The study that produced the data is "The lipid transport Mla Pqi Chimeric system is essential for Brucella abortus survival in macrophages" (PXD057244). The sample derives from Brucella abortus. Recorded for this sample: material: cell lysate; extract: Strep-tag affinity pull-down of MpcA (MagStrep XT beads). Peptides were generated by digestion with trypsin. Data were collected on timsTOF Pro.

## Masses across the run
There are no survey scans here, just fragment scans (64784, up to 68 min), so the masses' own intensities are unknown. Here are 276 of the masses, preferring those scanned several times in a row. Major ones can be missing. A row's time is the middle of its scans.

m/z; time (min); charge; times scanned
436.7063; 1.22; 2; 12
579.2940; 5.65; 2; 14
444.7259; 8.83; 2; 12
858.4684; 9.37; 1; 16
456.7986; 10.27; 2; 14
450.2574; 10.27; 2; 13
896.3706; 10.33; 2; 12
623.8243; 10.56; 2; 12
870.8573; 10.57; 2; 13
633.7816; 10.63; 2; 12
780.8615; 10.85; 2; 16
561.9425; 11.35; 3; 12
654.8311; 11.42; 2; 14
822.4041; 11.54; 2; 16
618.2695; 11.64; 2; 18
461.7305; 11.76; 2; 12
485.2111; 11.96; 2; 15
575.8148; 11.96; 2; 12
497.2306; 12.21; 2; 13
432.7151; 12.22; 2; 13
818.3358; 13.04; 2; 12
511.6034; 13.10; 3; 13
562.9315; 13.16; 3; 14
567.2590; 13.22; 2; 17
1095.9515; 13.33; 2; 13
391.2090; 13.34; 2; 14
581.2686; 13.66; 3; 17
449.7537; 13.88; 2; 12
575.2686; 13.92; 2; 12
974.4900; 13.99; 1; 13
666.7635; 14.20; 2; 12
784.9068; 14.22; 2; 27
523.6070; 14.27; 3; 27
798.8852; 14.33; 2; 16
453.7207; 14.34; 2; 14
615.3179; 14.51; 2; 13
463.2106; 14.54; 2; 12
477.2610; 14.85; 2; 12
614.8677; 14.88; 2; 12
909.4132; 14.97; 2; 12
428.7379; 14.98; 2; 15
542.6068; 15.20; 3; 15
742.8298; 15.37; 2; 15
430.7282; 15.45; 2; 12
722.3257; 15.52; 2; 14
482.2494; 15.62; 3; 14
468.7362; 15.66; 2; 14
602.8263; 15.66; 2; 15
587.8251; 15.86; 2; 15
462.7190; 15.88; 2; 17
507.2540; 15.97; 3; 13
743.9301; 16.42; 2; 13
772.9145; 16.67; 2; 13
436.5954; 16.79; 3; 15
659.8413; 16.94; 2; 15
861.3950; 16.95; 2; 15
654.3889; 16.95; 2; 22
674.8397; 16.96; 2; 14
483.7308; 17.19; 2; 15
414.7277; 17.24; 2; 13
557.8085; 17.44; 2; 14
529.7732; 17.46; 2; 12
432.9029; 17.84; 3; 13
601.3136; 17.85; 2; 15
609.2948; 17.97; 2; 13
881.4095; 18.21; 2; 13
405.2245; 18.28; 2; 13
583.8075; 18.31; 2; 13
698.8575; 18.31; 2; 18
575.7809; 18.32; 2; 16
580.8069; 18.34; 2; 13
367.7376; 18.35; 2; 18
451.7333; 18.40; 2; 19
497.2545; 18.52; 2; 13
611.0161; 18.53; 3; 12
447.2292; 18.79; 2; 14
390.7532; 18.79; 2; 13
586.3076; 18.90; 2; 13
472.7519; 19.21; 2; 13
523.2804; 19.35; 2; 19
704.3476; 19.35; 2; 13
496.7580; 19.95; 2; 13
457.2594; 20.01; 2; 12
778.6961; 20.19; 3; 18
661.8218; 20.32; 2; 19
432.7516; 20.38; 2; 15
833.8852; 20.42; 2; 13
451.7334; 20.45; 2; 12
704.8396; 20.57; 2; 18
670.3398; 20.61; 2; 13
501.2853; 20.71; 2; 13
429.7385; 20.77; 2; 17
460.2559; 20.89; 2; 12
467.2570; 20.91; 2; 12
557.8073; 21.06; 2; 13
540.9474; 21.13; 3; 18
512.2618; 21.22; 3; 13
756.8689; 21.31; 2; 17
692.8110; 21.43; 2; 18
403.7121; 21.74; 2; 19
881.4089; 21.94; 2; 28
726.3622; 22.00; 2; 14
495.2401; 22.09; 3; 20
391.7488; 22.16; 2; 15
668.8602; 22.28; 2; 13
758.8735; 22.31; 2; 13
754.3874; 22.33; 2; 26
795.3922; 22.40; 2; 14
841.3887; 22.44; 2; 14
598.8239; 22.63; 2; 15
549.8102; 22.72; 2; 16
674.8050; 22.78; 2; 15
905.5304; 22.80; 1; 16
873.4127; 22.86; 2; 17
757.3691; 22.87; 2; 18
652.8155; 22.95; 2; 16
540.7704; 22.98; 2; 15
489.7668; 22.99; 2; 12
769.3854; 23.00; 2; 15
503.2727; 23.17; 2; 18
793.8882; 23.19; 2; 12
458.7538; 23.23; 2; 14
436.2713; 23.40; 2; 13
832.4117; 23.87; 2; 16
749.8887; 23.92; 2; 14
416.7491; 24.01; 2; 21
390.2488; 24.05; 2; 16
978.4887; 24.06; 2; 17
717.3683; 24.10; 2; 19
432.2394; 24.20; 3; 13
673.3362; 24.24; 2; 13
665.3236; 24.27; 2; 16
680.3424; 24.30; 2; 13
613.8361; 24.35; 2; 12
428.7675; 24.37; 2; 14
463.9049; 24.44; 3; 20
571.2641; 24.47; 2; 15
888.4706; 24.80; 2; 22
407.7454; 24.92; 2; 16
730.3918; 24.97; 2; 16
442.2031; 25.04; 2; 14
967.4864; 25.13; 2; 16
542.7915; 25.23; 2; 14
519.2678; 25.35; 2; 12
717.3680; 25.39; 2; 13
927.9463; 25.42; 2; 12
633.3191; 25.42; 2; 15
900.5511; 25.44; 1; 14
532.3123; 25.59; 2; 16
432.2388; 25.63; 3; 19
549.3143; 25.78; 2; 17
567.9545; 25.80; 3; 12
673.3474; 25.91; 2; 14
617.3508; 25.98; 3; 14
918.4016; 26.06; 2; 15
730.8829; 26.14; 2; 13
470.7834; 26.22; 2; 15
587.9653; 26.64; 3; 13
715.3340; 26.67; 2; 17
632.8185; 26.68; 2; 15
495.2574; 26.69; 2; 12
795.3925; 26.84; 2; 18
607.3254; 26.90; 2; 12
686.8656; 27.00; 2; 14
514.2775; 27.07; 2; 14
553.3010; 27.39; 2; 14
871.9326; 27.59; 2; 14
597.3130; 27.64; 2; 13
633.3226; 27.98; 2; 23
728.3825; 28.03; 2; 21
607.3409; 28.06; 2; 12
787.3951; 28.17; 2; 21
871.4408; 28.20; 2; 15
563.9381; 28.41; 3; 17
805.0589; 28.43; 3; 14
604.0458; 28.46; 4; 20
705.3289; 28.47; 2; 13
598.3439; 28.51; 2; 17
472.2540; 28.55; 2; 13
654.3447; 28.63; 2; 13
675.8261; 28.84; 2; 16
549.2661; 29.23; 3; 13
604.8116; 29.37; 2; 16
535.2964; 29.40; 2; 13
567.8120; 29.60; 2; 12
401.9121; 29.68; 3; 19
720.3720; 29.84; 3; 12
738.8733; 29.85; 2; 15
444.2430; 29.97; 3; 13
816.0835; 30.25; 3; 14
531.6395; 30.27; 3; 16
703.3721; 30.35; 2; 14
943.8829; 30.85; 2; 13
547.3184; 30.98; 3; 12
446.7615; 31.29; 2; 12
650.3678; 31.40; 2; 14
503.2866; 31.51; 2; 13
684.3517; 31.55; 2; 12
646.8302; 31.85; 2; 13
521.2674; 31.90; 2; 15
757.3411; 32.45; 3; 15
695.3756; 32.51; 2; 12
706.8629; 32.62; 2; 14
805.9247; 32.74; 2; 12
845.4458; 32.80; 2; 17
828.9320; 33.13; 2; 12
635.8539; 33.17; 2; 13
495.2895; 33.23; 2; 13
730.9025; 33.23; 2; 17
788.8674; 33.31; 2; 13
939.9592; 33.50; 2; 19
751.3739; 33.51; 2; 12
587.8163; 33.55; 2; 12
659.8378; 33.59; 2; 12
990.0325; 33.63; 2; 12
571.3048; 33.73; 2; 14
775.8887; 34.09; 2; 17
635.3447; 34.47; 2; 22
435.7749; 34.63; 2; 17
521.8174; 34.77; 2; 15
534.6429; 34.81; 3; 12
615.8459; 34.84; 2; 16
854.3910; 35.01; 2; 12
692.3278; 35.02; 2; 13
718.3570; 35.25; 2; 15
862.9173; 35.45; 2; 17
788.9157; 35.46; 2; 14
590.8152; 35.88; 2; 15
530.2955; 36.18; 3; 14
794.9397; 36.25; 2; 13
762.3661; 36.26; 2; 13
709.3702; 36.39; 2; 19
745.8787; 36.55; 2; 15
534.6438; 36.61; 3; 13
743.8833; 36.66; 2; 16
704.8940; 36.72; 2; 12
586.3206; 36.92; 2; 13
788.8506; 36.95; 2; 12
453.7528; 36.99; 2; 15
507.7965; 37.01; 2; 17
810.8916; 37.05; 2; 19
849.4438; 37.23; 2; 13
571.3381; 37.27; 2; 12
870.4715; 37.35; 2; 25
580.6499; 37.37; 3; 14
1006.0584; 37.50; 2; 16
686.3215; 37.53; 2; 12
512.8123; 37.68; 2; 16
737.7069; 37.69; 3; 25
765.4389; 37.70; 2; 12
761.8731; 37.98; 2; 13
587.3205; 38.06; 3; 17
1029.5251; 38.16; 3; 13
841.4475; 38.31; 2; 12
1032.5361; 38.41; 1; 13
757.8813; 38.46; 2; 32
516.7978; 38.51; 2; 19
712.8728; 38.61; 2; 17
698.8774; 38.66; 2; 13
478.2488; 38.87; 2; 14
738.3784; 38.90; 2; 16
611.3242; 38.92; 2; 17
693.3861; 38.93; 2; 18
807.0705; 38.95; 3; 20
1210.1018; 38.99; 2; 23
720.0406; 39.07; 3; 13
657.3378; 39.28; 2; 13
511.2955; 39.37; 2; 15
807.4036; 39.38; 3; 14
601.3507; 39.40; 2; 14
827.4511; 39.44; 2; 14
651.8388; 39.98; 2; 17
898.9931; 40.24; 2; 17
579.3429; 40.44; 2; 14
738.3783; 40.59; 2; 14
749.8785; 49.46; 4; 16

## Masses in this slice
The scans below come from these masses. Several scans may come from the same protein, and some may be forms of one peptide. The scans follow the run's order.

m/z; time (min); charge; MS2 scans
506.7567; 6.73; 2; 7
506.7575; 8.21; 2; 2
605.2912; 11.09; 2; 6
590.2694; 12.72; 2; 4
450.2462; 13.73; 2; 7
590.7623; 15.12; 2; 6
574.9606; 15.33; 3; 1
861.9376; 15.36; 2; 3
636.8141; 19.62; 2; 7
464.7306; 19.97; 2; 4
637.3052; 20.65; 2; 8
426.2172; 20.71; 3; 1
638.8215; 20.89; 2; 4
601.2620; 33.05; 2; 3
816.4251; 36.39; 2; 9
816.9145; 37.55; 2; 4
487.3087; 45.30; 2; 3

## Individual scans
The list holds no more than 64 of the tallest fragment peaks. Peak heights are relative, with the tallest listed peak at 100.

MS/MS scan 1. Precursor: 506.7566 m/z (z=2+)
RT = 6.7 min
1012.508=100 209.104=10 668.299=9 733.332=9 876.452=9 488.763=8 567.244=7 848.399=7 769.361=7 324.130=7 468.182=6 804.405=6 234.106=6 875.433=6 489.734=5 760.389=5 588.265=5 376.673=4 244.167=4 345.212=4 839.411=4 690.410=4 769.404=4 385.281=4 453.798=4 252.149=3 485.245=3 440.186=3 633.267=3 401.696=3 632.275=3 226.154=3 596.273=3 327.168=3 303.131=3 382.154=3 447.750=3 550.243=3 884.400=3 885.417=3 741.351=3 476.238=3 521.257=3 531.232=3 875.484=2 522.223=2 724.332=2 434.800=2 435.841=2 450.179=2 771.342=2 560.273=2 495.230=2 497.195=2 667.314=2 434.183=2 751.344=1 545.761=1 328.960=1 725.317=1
Proposed peptide: HADGSVTTPK 0.99
Source protein: 3-methylmercaptopropionyl-CoA dehydrogenase (BruAb2_0437, Q578S3)
Explained peaks:
1012.508,parent
209.104,b2
668.299,b7
567.244,b6
848.399,b9-H2O
769.361,b8
324.130,b3
468.182,b5
804.405,y8
875.433,y9
244.167,y2
345.212,y3
440.186,a5
226.154,y2-H2O
741.351,a8
450.179,b5-H2O
751.344,b8-H2O

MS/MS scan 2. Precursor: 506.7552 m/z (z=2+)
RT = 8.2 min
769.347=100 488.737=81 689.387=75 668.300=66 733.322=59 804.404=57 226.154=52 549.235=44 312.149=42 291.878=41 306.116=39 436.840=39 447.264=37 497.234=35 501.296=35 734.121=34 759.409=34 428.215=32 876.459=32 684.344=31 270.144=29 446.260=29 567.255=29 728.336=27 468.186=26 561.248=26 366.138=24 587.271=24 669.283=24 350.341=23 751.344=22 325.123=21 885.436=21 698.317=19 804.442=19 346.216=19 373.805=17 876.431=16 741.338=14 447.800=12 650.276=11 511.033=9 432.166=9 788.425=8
The same precursor as scan 1. Recurring here: that scan's b5, b6, b7, b8 and y8.
Proposed peptide: HADGSVTTPK 0.99
Source protein: 3-methylmercaptopropionyl-CoA dehydrogenase (BruAb2_0437, Q578S3)
Explained peaks:
769.347,b8
689.387,y7
668.300,b7
804.404,y8
226.154,y2-H2O
549.235,b6-H2O
306.116,b3-H2O
446.260,y4
567.255,b6
468.186,b5
751.344,b8-H2O

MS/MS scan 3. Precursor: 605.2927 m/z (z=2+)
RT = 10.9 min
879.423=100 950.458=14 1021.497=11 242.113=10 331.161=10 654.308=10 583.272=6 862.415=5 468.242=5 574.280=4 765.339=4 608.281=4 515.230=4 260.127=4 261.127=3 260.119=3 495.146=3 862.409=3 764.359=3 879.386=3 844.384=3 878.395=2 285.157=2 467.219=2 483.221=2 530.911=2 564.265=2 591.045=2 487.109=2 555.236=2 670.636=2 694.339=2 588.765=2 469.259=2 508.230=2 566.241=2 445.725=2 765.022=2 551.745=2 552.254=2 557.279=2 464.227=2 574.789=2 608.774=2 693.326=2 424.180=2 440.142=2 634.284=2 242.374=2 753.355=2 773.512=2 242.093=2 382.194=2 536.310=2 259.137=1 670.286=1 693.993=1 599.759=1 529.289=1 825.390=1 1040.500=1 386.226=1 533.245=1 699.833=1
Proposed peptide: TSAAPQADGTYK 0.99
Source protein: 3-methylmercaptopropionyl-CoA dehydrogenase (BruAb2_0437, Q578S3)
Explained peaks:
879.423,y8
950.458,y9
1021.497,y10
242.113,b3-H2O
331.161,b4
654.308,y6
583.272,y5
468.242,y4
765.339,y7-NH3
260.127,b3
764.359,y7-H2O
467.219,y9-NH3++
566.241,y5-NH3

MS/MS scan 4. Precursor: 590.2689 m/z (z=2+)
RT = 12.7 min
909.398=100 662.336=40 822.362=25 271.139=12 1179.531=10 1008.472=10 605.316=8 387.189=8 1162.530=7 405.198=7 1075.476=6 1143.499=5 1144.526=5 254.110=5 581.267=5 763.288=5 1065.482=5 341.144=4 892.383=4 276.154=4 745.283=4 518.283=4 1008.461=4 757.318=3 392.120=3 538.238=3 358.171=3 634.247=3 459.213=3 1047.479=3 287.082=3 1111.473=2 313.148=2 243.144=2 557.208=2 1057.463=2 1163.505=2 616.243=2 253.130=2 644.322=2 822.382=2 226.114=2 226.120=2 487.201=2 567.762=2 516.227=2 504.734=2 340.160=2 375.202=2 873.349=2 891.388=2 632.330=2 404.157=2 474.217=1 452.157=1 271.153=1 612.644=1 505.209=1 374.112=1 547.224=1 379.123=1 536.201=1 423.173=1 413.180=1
Proposed peptide: NGVSC(cam)GSIEEK 0.99
Source protein: 3-methylmercaptopropionyl-CoA dehydrogenase (BruAb2_0437, Q578S3)
Explained peaks:
909.398,y8
662.336,y6
822.362,y7
271.139,b3
1179.531,parent
1008.472,y9
605.316,y5
387.189,y3-H2O
405.198,y3
254.110,b3-NH3
581.267,parent-H2O++
1065.482,y10
341.144,b4-NH3
892.383,y8-NH3
276.154,y2
518.283,y4
757.318,b8-H2O
392.120,internal SC(cam)GS
358.171,b4
1047.479,y10-H2O
243.144,a3
557.208,b6-H2O
253.130,b3-H2O
644.322,y6-H2O
504.734,y9++
340.160,b4-H2O
891.388,y8-H2O
404.157,internal GVSC(cam)

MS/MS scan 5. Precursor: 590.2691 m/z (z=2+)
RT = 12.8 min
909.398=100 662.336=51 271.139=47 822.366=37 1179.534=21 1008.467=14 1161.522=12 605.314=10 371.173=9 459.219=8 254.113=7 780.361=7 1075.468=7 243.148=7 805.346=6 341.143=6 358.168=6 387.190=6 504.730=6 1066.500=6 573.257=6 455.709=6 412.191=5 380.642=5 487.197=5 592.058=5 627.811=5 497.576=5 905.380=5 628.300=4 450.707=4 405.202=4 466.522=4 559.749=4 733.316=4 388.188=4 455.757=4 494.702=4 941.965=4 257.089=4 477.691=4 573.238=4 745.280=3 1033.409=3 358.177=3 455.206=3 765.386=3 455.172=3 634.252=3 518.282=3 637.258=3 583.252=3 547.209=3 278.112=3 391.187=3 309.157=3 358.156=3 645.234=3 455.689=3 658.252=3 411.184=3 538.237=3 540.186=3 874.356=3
Same precursor as scan 4 and at about the same time. Recurring here: that scan's y3, y4, y5, y6, y7, y8, y9 and y9++.
Proposed peptide: NGVSC(cam)GSIEEK 0.99
Source protein: 3-methylmercaptopropionyl-CoA dehydrogenase (BruAb2_0437, Q578S3)
Explained peaks:
909.398,y8
662.336,y6
271.139,b3
822.366,y7
1179.534,parent
1008.467,y9
605.314,y5
254.113,b3-NH3
243.148,a3
805.346,y7-NH3
341.143,b4-NH3
358.168,b4
387.190,y3-H2O
504.730,y9++
405.202,y3
1033.409,b10
455.206,y8++
518.282,y4
645.234,b7-NH3

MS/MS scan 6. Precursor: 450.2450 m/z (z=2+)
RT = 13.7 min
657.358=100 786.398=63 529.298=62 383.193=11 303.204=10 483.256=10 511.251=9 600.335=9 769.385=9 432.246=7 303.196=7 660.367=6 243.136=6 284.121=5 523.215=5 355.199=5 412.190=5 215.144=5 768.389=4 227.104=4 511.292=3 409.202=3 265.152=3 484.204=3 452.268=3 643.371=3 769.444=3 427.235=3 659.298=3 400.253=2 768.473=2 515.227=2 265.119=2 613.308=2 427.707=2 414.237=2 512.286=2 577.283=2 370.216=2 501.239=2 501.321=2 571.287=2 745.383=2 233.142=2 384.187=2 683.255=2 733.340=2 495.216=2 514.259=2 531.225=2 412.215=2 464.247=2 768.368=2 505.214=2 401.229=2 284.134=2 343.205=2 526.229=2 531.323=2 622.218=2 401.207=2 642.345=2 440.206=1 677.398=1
Proposed peptide: IEGAPEGVK 0.99
Source protein: 3-methylmercaptopropionyl-CoA dehydrogenase (BruAb2_0437, Q578S3)
Explained peaks:
657.358,y7
786.398,y8
529.298,y5
383.193,internal PEGV
303.204,y3
600.335,y6
432.246,y4
243.136,b2
768.389,y8-H2O
227.104,internal PE
511.292,y5-H2O
265.152,y5++
414.237,y4-H2O

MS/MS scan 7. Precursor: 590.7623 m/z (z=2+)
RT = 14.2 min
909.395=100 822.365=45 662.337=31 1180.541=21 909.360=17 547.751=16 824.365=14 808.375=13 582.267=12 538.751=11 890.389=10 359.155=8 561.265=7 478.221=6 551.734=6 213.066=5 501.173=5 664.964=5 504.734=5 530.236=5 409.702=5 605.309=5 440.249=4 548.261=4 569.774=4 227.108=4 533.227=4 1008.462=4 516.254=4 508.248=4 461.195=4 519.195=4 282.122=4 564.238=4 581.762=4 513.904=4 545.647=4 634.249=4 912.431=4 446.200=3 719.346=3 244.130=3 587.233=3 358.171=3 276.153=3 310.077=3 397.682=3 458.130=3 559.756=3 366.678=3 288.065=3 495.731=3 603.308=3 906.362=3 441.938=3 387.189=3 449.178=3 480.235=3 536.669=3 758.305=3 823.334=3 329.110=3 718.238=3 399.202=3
Against scan 5, the neutral mass is about 0.99 Da heavier. Shared peaks include that scan's y5, y6, y7, y8, y9 and y9++. Moved by the same mass: that scan's b4 to 359.155.
Proposed peptide: N(deam)GVSC(cam)GSIEEK 0.98
Source protein: 3-methylmercaptopropionyl-CoA dehydrogenase (BruAb2_0437, Q578S3)
Explained peaks:
909.395,y8
822.365,y7
662.337,y6
359.155,b4
501.173,b5-H2O
504.734,y9++
605.309,y5
1008.462,y9
519.195,b5
581.762,parent-H2O++
446.200,y8-H2O++
244.130,a3
276.153,y2
495.731,y9-H2O++
387.189,y3-H2O
758.305,b8-H2O

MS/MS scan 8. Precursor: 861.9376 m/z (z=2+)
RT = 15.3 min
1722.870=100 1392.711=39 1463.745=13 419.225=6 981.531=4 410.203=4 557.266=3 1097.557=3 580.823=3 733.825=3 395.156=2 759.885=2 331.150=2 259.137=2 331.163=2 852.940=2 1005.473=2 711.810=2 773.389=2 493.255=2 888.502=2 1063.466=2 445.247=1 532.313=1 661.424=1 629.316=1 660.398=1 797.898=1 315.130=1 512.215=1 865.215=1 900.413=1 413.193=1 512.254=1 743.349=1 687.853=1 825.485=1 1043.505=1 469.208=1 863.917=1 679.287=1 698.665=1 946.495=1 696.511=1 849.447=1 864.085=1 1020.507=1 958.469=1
Relative to scan 3, the neutral mass is about 513.29 Da heavier. Recurring here: scan 3's b4. Moved by the same mass: that scan's y4 to 981.531 (y9 here), y8 to 1392.711 (y13 here), y9 to 1463.745 (y14 here).
Proposed peptide: TSAAPQADGTYKISGQK 0.90
Source protein: 3-methylmercaptopropionyl-CoA dehydrogenase (BruAb2_0437, Q578S3)
Explained peaks:
1722.870,parent
1392.711,y13
1463.745,y14
419.225,y4
981.531,y9
410.203,b5-H2O
331.163,b4
852.940,parent-H2O++
1063.466,b11
532.313,y5
660.398,y6
315.130,internal QAD
900.413,b10
687.853,y13-H2O++

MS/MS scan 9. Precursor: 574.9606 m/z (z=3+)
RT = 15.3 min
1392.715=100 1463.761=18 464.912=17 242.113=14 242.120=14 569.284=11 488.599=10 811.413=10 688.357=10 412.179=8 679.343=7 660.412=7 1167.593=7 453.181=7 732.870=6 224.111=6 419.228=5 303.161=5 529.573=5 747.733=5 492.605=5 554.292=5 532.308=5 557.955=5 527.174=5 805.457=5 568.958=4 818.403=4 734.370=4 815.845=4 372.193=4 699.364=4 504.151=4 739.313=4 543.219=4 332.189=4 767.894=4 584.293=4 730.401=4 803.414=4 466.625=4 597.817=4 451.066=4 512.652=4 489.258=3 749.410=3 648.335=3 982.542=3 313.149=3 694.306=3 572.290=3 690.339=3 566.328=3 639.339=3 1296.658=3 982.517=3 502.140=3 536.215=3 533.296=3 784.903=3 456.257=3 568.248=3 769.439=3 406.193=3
Same neutral mass as scan 8, at another charge and at about the same time. The peaks in common include scan 8's y4, y5, y6, y13 and y14.
Proposed peptide: TSAAPQADGTYKISGQK 0.99
Source protein: 3-methylmercaptopropionyl-CoA dehydrogenase (BruAb2_0437, Q578S3)
Explained peaks:
1392.715,y13
1463.761,y14
242.113,b3-H2O
569.284,parent-NH3+++
811.413,y16++
688.357,y13-NH3++
660.412,y6
1167.593,y11
419.228,y4
532.308,y5
805.457,y7-H2O
568.958,parent-H2O+++
332.189,y3
767.894,y15++
584.293,y11++
648.335,y12++
313.149,b4-H2O
639.339,y12-H2O++

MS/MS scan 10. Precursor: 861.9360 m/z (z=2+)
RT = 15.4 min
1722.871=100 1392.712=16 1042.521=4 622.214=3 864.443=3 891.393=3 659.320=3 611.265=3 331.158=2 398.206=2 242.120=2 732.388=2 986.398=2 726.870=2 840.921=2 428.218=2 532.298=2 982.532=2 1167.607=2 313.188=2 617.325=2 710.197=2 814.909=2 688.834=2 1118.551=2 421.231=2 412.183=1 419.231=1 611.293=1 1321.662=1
Same neutral mass as scan 9, in a different charge state and at about the same time. Shared peaks include scan 9's y4, y11 and y13.
Proposed peptide: TSAAPQADGTYKISGQK 0.90
Source protein: 3-methylmercaptopropionyl-CoA dehydrogenase (BruAb2_0437, Q578S3)
Explained peaks:
1722.871,parent
1392.712,y13
331.158,b4
242.120,b3-H2O
732.388,y14++
428.218,b5
1167.607,y11
419.231,y4

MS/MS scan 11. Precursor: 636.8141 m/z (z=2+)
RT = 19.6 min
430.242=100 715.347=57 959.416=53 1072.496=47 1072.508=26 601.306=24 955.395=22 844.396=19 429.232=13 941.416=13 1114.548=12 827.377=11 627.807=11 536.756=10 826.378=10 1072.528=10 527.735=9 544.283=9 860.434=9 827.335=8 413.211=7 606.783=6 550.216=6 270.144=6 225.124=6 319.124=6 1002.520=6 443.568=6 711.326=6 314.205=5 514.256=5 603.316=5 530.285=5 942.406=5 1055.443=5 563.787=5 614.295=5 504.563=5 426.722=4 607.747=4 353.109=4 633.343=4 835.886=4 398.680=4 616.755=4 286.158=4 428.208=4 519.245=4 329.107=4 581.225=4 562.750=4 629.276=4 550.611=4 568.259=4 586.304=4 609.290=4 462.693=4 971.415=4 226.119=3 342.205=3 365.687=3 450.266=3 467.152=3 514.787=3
Proposed peptide: SILDENGNPGTR 0.99
Source protein: 3-methylmercaptopropionyl-CoA dehydrogenase (BruAb2_0437, Q578S3)
Explained peaks:
430.242,y4
715.347,y7
959.416,y9
1072.496,y10
601.306,y6
844.396,y8
429.232,b4
941.416,y9-H2O
827.377,y8-NH3
627.807,parent-H2O++
536.756,y10++
826.378,y8-H2O
544.283,y5
413.211,y4-NH3
711.326,b7-H2O
314.205,b3
942.406,y9-NH3

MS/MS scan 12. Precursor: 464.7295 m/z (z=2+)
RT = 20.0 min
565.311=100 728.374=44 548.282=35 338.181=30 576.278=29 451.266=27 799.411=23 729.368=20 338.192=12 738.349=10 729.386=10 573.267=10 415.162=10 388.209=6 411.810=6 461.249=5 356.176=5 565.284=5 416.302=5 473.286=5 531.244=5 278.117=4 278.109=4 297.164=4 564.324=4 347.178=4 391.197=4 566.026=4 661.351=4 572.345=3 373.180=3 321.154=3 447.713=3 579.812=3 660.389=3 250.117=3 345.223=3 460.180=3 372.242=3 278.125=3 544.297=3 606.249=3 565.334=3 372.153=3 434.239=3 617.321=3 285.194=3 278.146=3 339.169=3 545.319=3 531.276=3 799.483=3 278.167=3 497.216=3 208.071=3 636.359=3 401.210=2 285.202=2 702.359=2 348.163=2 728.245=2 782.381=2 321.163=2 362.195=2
Proposed peptide: EAYNLYR 0.99
Source protein: 3-methylmercaptopropionyl-CoA dehydrogenase (BruAb2_0437, Q578S3)
Explained peaks:
565.311,y4
728.374,y5
548.282,y4-NH3
338.181,y2
451.266,y3
799.411,y6
573.267,b5-H2O
356.176,y5-NH3++
391.197,internal YNL
321.154,y2-NH3
460.180,b4-H2O
434.239,y3-NH3
782.381,y6-NH3

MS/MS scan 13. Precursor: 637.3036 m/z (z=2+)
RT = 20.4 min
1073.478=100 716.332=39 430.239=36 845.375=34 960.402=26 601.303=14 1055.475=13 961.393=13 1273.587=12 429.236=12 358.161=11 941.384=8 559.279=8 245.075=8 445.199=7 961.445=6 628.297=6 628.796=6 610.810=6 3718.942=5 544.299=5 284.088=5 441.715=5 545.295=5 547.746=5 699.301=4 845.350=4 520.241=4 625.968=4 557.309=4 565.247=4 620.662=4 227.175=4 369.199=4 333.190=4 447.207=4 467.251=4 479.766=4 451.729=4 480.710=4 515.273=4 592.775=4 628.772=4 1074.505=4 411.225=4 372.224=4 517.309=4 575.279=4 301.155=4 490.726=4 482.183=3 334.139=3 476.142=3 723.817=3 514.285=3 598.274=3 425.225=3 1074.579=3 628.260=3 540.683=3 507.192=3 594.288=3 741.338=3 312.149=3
Against scan 11, the neutral mass is about 0.98 Da heavier. The peaks in common include scan 11's b4, y4 and y6. Shifted by that mass: that scan's y7 to 716.332, y8 to 845.375, y9 to 960.402, y10 to 1073.478.
Proposed peptide: SILDEN(deam)GNPGTR 0.99
Source protein: 3-methylmercaptopropionyl-CoA dehydrogenase (BruAb2_0437, Q578S3)
Explained peaks:
1073.478,y10
716.332,y7
430.239,y4
845.375,y8
960.402,y9
601.303,y6
1055.475,y10-H2O
429.236,b4
358.161,internal LDE
245.075,internal DE
628.297,parent-H2O++
628.796,parent-NH3++
699.301,y7-NH3
227.175,internal IL
333.190,y3
480.710,y9++
411.225,b4-H2O
301.155,y6++

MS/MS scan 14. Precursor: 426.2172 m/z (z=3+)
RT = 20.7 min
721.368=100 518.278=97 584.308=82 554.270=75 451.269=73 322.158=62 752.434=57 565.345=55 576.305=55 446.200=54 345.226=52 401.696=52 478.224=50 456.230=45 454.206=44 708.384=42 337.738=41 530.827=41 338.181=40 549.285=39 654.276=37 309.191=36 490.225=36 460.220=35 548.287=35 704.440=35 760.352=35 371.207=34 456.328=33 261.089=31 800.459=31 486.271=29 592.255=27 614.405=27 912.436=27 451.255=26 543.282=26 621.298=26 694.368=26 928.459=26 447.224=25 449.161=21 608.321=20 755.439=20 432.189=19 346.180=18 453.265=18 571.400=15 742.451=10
Proposed peptide: GYKEAYNLYR 0.90
Source protein: 3-methylmercaptopropionyl-CoA dehydrogenase (BruAb2_0437, Q578S3)
Explained peaks:
451.269,y3
478.224,b4
338.181,y2
460.220,b4-H2O
548.287,y4-NH3
928.459,y7

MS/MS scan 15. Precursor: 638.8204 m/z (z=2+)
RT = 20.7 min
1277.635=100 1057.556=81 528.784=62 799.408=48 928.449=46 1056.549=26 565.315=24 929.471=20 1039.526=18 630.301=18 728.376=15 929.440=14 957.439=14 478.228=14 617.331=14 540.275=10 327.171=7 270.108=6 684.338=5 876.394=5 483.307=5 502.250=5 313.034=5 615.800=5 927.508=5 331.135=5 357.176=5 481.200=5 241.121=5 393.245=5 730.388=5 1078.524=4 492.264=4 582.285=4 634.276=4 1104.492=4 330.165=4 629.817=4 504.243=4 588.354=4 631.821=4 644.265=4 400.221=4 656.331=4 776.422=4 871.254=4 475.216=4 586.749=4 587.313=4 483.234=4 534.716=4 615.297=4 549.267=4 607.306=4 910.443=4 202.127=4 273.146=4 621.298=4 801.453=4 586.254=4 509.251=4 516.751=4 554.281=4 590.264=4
Compared with scan 12, the neutral mass is about 348.18 Da heavier. Shared peaks include scan 12's y4, y5 and y6.
Proposed peptide: GYKEAYNLYR 0.99
Source protein: 3-methylmercaptopropionyl-CoA dehydrogenase (BruAb2_0437, Q578S3)
Explained peaks:
528.784,y8++
799.408,y6
928.449,y7
1056.549,y8
565.315,y4
1039.526,y8-NH3
630.301,parent-NH3++
728.376,y5
478.228,b4
629.817,parent-H2O++
549.267,b5
910.443,y7-H2O

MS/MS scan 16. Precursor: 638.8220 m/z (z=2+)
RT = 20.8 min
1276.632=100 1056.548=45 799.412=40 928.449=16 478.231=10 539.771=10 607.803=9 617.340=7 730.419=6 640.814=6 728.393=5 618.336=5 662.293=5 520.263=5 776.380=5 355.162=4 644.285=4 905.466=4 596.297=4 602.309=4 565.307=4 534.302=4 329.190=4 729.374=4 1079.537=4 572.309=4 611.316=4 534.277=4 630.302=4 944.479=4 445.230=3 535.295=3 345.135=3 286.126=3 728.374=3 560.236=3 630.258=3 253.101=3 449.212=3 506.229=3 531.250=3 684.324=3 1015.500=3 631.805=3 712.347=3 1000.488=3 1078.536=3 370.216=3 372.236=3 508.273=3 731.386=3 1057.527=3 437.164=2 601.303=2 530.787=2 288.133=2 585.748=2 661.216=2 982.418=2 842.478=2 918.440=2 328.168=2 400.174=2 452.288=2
The same precursor as scan 15 and at about the same time. Recurring here: that scan's b4, y4, y5, y6, y7 and y8.
Proposed peptide: GYKEAYNLYR 0.99
Source protein: 3-methylmercaptopropionyl-CoA dehydrogenase (BruAb2_0437, Q578S3)
Explained peaks:
1276.632,parent
1056.548,y8
799.412,y6
928.449,y7
478.231,b4
520.263,y8-NH3++
565.307,y4
630.302,parent-NH3++
728.374,y5
601.303,y9-H2O++

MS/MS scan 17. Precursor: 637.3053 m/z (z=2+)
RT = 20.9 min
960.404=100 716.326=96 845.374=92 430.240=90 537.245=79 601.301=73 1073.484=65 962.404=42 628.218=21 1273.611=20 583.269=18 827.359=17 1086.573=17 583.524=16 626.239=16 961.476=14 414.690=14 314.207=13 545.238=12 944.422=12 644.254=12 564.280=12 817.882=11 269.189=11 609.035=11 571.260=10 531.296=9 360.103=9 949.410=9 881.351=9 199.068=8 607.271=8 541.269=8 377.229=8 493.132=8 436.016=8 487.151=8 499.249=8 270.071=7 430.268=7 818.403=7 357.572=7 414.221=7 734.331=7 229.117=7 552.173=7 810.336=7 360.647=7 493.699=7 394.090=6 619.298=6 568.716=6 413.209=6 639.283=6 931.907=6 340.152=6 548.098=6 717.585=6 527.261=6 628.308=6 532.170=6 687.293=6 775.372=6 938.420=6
Same precursor as scan 13 and at about the same time. The peaks in common include scan 13's y4, y6, y7, y8, y9 and y10.
Proposed peptide: SILDEN(deam)GNPGTR 0.99
Source protein: 3-methylmercaptopropionyl-CoA dehydrogenase (BruAb2_0437, Q578S3)
Explained peaks:
960.404,y9
716.326,y7
845.374,y8
430.240,y4
537.245,y10++
601.301,y6
1073.484,y10
827.359,y8-H2O
314.207,b3
360.103,internal DEN(deam)
229.117,internal LD
413.209,y4-NH3
527.261,y5-NH3

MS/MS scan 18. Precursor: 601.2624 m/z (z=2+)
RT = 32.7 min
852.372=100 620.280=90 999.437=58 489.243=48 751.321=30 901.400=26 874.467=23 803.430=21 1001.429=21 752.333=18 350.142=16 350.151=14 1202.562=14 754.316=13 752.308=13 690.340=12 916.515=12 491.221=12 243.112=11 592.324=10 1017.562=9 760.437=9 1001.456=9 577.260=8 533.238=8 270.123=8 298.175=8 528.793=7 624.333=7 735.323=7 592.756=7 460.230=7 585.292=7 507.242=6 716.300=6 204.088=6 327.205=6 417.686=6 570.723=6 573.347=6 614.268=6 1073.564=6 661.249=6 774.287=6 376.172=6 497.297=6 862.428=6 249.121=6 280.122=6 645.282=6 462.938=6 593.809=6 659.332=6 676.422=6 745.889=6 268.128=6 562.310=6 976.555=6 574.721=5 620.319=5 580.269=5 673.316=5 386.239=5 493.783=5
Proposed peptide: AMFTMMNEAR 0.99
Source protein: 3-methylmercaptopropionyl-CoA dehydrogenase (BruAb2_0437, Q578S3)
Explained peaks:
852.372,y7
620.280,y5
999.437,y8
489.243,y4
751.321,y6
350.151,b3
491.221,y8-H2O++
592.756,parent-NH3++
417.686,y7-H2O++
376.172,y6++
249.121,internal FT

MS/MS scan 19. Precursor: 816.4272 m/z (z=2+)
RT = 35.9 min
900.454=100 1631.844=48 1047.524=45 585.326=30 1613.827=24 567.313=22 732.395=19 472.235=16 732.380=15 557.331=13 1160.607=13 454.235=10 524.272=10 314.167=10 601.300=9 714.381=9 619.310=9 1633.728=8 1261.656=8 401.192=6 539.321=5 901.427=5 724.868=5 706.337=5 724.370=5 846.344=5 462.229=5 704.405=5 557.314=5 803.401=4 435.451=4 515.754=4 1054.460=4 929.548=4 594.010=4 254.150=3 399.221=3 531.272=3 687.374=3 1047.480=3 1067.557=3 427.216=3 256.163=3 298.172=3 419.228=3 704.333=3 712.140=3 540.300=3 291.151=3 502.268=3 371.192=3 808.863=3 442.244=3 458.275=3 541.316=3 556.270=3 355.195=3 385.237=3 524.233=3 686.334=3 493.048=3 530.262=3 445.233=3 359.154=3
Proposed peptide: LAEGTLFPVNQTADR 0.99
Source protein: 3-methylmercaptopropionyl-CoA dehydrogenase (BruAb2_0437, Q578S3)
Explained peaks:
900.454,y8
1631.844,parent
1047.524,y9
585.326,b6
567.313,b6-H2O
732.395,b7
472.235,b5
557.331,a6
1160.607,y10
454.235,b5-H2O
524.272,y9++
314.167,b3
714.381,b7-H2O
1261.656,y11
724.868,y13++ M+1
724.370,y13++
462.229,y4
803.401,y7
515.754,y9-NH3++
419.228,internal GTLF
704.333,y6
371.192,b4
359.154,internal AEGT

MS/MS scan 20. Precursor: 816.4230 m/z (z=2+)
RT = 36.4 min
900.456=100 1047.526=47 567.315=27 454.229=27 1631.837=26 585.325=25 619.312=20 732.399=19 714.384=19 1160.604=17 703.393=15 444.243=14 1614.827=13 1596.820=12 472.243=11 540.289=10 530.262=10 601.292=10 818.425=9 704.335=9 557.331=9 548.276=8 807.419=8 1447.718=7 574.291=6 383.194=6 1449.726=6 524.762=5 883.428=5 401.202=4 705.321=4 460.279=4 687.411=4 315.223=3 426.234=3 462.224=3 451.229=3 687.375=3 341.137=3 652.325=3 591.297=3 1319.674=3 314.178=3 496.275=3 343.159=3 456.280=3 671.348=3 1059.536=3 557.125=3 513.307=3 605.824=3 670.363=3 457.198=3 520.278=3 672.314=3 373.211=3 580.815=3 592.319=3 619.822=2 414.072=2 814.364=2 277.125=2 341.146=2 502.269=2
The same precursor as scan 19 and at about the same time. The peaks in common include that scan's b5, b6, b7, y4, y6, y8, y9 and y10.
Proposed peptide: LAEGTLFPVNQTADR 0.90
Source protein: 3-methylmercaptopropionyl-CoA dehydrogenase (BruAb2_0437, Q578S3)
Explained peaks:
900.456,y8
1047.526,y9
567.315,b6-H2O
454.229,b5-H2O
1631.837,parent
585.325,b6
732.399,b7
714.384,b7-H2O
1160.604,y10
472.243,b5
704.335,y6
557.331,a6
807.419,parent-H2O++
1447.718,y13
883.428,y8-NH3
401.202,internal EGTL
462.224,y4
580.815,y10++

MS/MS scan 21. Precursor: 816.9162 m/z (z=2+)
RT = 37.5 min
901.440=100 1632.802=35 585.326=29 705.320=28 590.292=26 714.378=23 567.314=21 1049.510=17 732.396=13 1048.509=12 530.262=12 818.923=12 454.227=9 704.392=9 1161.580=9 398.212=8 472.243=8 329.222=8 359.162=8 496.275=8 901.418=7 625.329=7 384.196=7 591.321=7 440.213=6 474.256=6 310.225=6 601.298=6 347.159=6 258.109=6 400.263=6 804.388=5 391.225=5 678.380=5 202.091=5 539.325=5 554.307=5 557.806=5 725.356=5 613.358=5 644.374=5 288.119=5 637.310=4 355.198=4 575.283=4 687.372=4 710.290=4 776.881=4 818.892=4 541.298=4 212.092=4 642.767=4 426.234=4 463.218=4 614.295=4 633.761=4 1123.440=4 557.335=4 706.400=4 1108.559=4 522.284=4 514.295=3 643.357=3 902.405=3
Compared with scan 19, this peptide measures about 0.98 Da heavier. The peaks in common include that scan's b5, b6 and b7. Moved by the same mass: that scan's y6 to 705.320, y7 to 804.388, y8 to 901.440, y9 to 1048.509.
Proposed peptide: LAEGTLFPVN(deam)QTADR 0.85
Source protein: 3-methylmercaptopropionyl-CoA dehydrogenase (BruAb2_0437, Q578S3)
Explained peaks:
901.440,y8
585.326,b6
705.320,y6
590.292,y5
714.378,b7-H2O
567.314,b6-H2O
732.396,b7
1048.509,y9
454.227,b5-H2O
472.243,b5
440.213,internal PVN(deam)Q
258.109,internal AEG
804.388,y7
288.119,internal EGT
557.335,a6

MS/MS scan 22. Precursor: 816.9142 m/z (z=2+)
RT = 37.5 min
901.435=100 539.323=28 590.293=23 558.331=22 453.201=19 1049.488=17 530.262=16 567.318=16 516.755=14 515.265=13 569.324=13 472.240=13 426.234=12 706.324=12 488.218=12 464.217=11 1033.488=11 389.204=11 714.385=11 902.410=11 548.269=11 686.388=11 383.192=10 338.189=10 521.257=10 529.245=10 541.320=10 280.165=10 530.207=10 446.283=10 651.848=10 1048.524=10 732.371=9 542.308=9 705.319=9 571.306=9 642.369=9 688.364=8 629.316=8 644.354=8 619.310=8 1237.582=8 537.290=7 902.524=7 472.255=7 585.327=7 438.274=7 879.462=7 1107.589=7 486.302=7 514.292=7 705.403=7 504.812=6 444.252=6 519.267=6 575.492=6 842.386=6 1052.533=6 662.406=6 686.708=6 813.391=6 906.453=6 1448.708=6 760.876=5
Same precursor as scan 21 and at about the same time. Shared peaks include that scan's b5, b6, y5, y6 and y8.
Proposed peptide: LAEGTLFPVN(deam)QTADR 0.90
Source protein: 3-methylmercaptopropionyl-CoA dehydrogenase (BruAb2_0437, Q578S3)
Explained peaks:
901.435,y8
590.293,y5
567.318,b6-H2O
472.240,b5
714.385,b7-H2O
705.319,y6
585.327,b6
1448.708,y13

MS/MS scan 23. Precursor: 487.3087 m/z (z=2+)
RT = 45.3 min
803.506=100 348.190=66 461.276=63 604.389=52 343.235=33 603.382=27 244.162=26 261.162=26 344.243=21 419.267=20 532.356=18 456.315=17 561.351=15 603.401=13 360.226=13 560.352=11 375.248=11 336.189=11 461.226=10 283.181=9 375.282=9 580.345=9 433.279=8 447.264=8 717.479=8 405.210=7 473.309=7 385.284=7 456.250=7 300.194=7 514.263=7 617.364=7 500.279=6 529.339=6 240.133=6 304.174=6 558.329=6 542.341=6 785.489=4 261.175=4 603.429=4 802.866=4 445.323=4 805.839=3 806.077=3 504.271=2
Proposed peptide: GISLFIVPK 0.50; or GISLFLVPK 0.50
The sequence fits with Ile and with Leu.
Source protein: 3-methylmercaptopropionyl-CoA dehydrogenase (BruAb2_0437, Q578S3)
Explained peaks (first sequence):
803.506,y7
348.190,internal SLF
461.276,internal ISLF
343.235,y3
603.382,y5
244.162,y2
456.315,y4
360.226,internal FIV
473.309,internal LFIV
500.279,b5-H2O
240.133,b3-H2O
785.489,y7-H2O

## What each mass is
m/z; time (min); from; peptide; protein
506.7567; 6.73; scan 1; HADGSVTTPK; 3-methylmercaptopropionyl-CoA dehydrogenase (Q578S3)
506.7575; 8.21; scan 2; HADGSVTTPK; 3-methylmercaptopropionyl-CoA dehydrogenase (Q578S3)
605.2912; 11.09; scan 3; TSAAPQADGTYK; 3-methylmercaptopropionyl-CoA dehydrogenase (Q578S3)
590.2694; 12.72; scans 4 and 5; NGVSC(cam)GSIEEK; 3-methylmercaptopropionyl-CoA dehydrogenase (Q578S3)
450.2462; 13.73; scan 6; IEGAPEGVK; 3-methylmercaptopropionyl-CoA dehydrogenase (Q578S3)
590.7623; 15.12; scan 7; N(deam)GVSC(cam)GSIEEK; 3-methylmercaptopropionyl-CoA dehydrogenase (Q578S3)
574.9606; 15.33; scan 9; TSAAPQADGTYKISGQK; 3-methylmercaptopropionyl-CoA dehydrogenase (Q578S3)
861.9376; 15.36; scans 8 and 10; TSAAPQADGTYKISGQK; 3-methylmercaptopropionyl-CoA dehydrogenase (Q578S3)
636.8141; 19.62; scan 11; SILDENGNPGTR; 3-methylmercaptopropionyl-CoA dehydrogenase (Q578S3)
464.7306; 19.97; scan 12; EAYNLYR; 3-methylmercaptopropionyl-CoA dehydrogenase (Q578S3)
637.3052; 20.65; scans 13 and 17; SILDEN(deam)GNPGTR; 3-methylmercaptopropionyl-CoA dehydrogenase (Q578S3)
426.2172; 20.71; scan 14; GYKEAYNLYR; 3-methylmercaptopropionyl-CoA dehydrogenase (Q578S3)
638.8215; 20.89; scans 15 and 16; GYKEAYNLYR; 3-methylmercaptopropionyl-CoA dehydrogenase (Q578S3)
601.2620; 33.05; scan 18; AMFTMMNEAR; 3-methylmercaptopropionyl-CoA dehydrogenase (Q578S3)
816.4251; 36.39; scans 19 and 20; LAEGTLFPVNQTADR; 3-methylmercaptopropionyl-CoA dehydrogenase (Q578S3)
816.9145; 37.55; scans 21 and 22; LAEGTLFPVN(deam)QTADR; 3-methylmercaptopropionyl-CoA dehydrogenase (Q578S3)
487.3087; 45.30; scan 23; GISLFIVPK (I or L uncertain); 3-methylmercaptopropionyl-CoA dehydrogenase (Q578S3)

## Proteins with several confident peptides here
- Scans 1, 2, 3, 4, 5, 6, 7, 8, 9, 10, 11, 12, 13, 14, 15, 16, 17, 18, 19, 20, 21, 22 and 23: 11 peptides of 3-methylmercaptopropionyl-CoA dehydrogenase (BruAb2_0437, Q578S3). These scans cover residues 48-62, 68-87, 179-195, 217-257 and 287-296 of its 597 residues.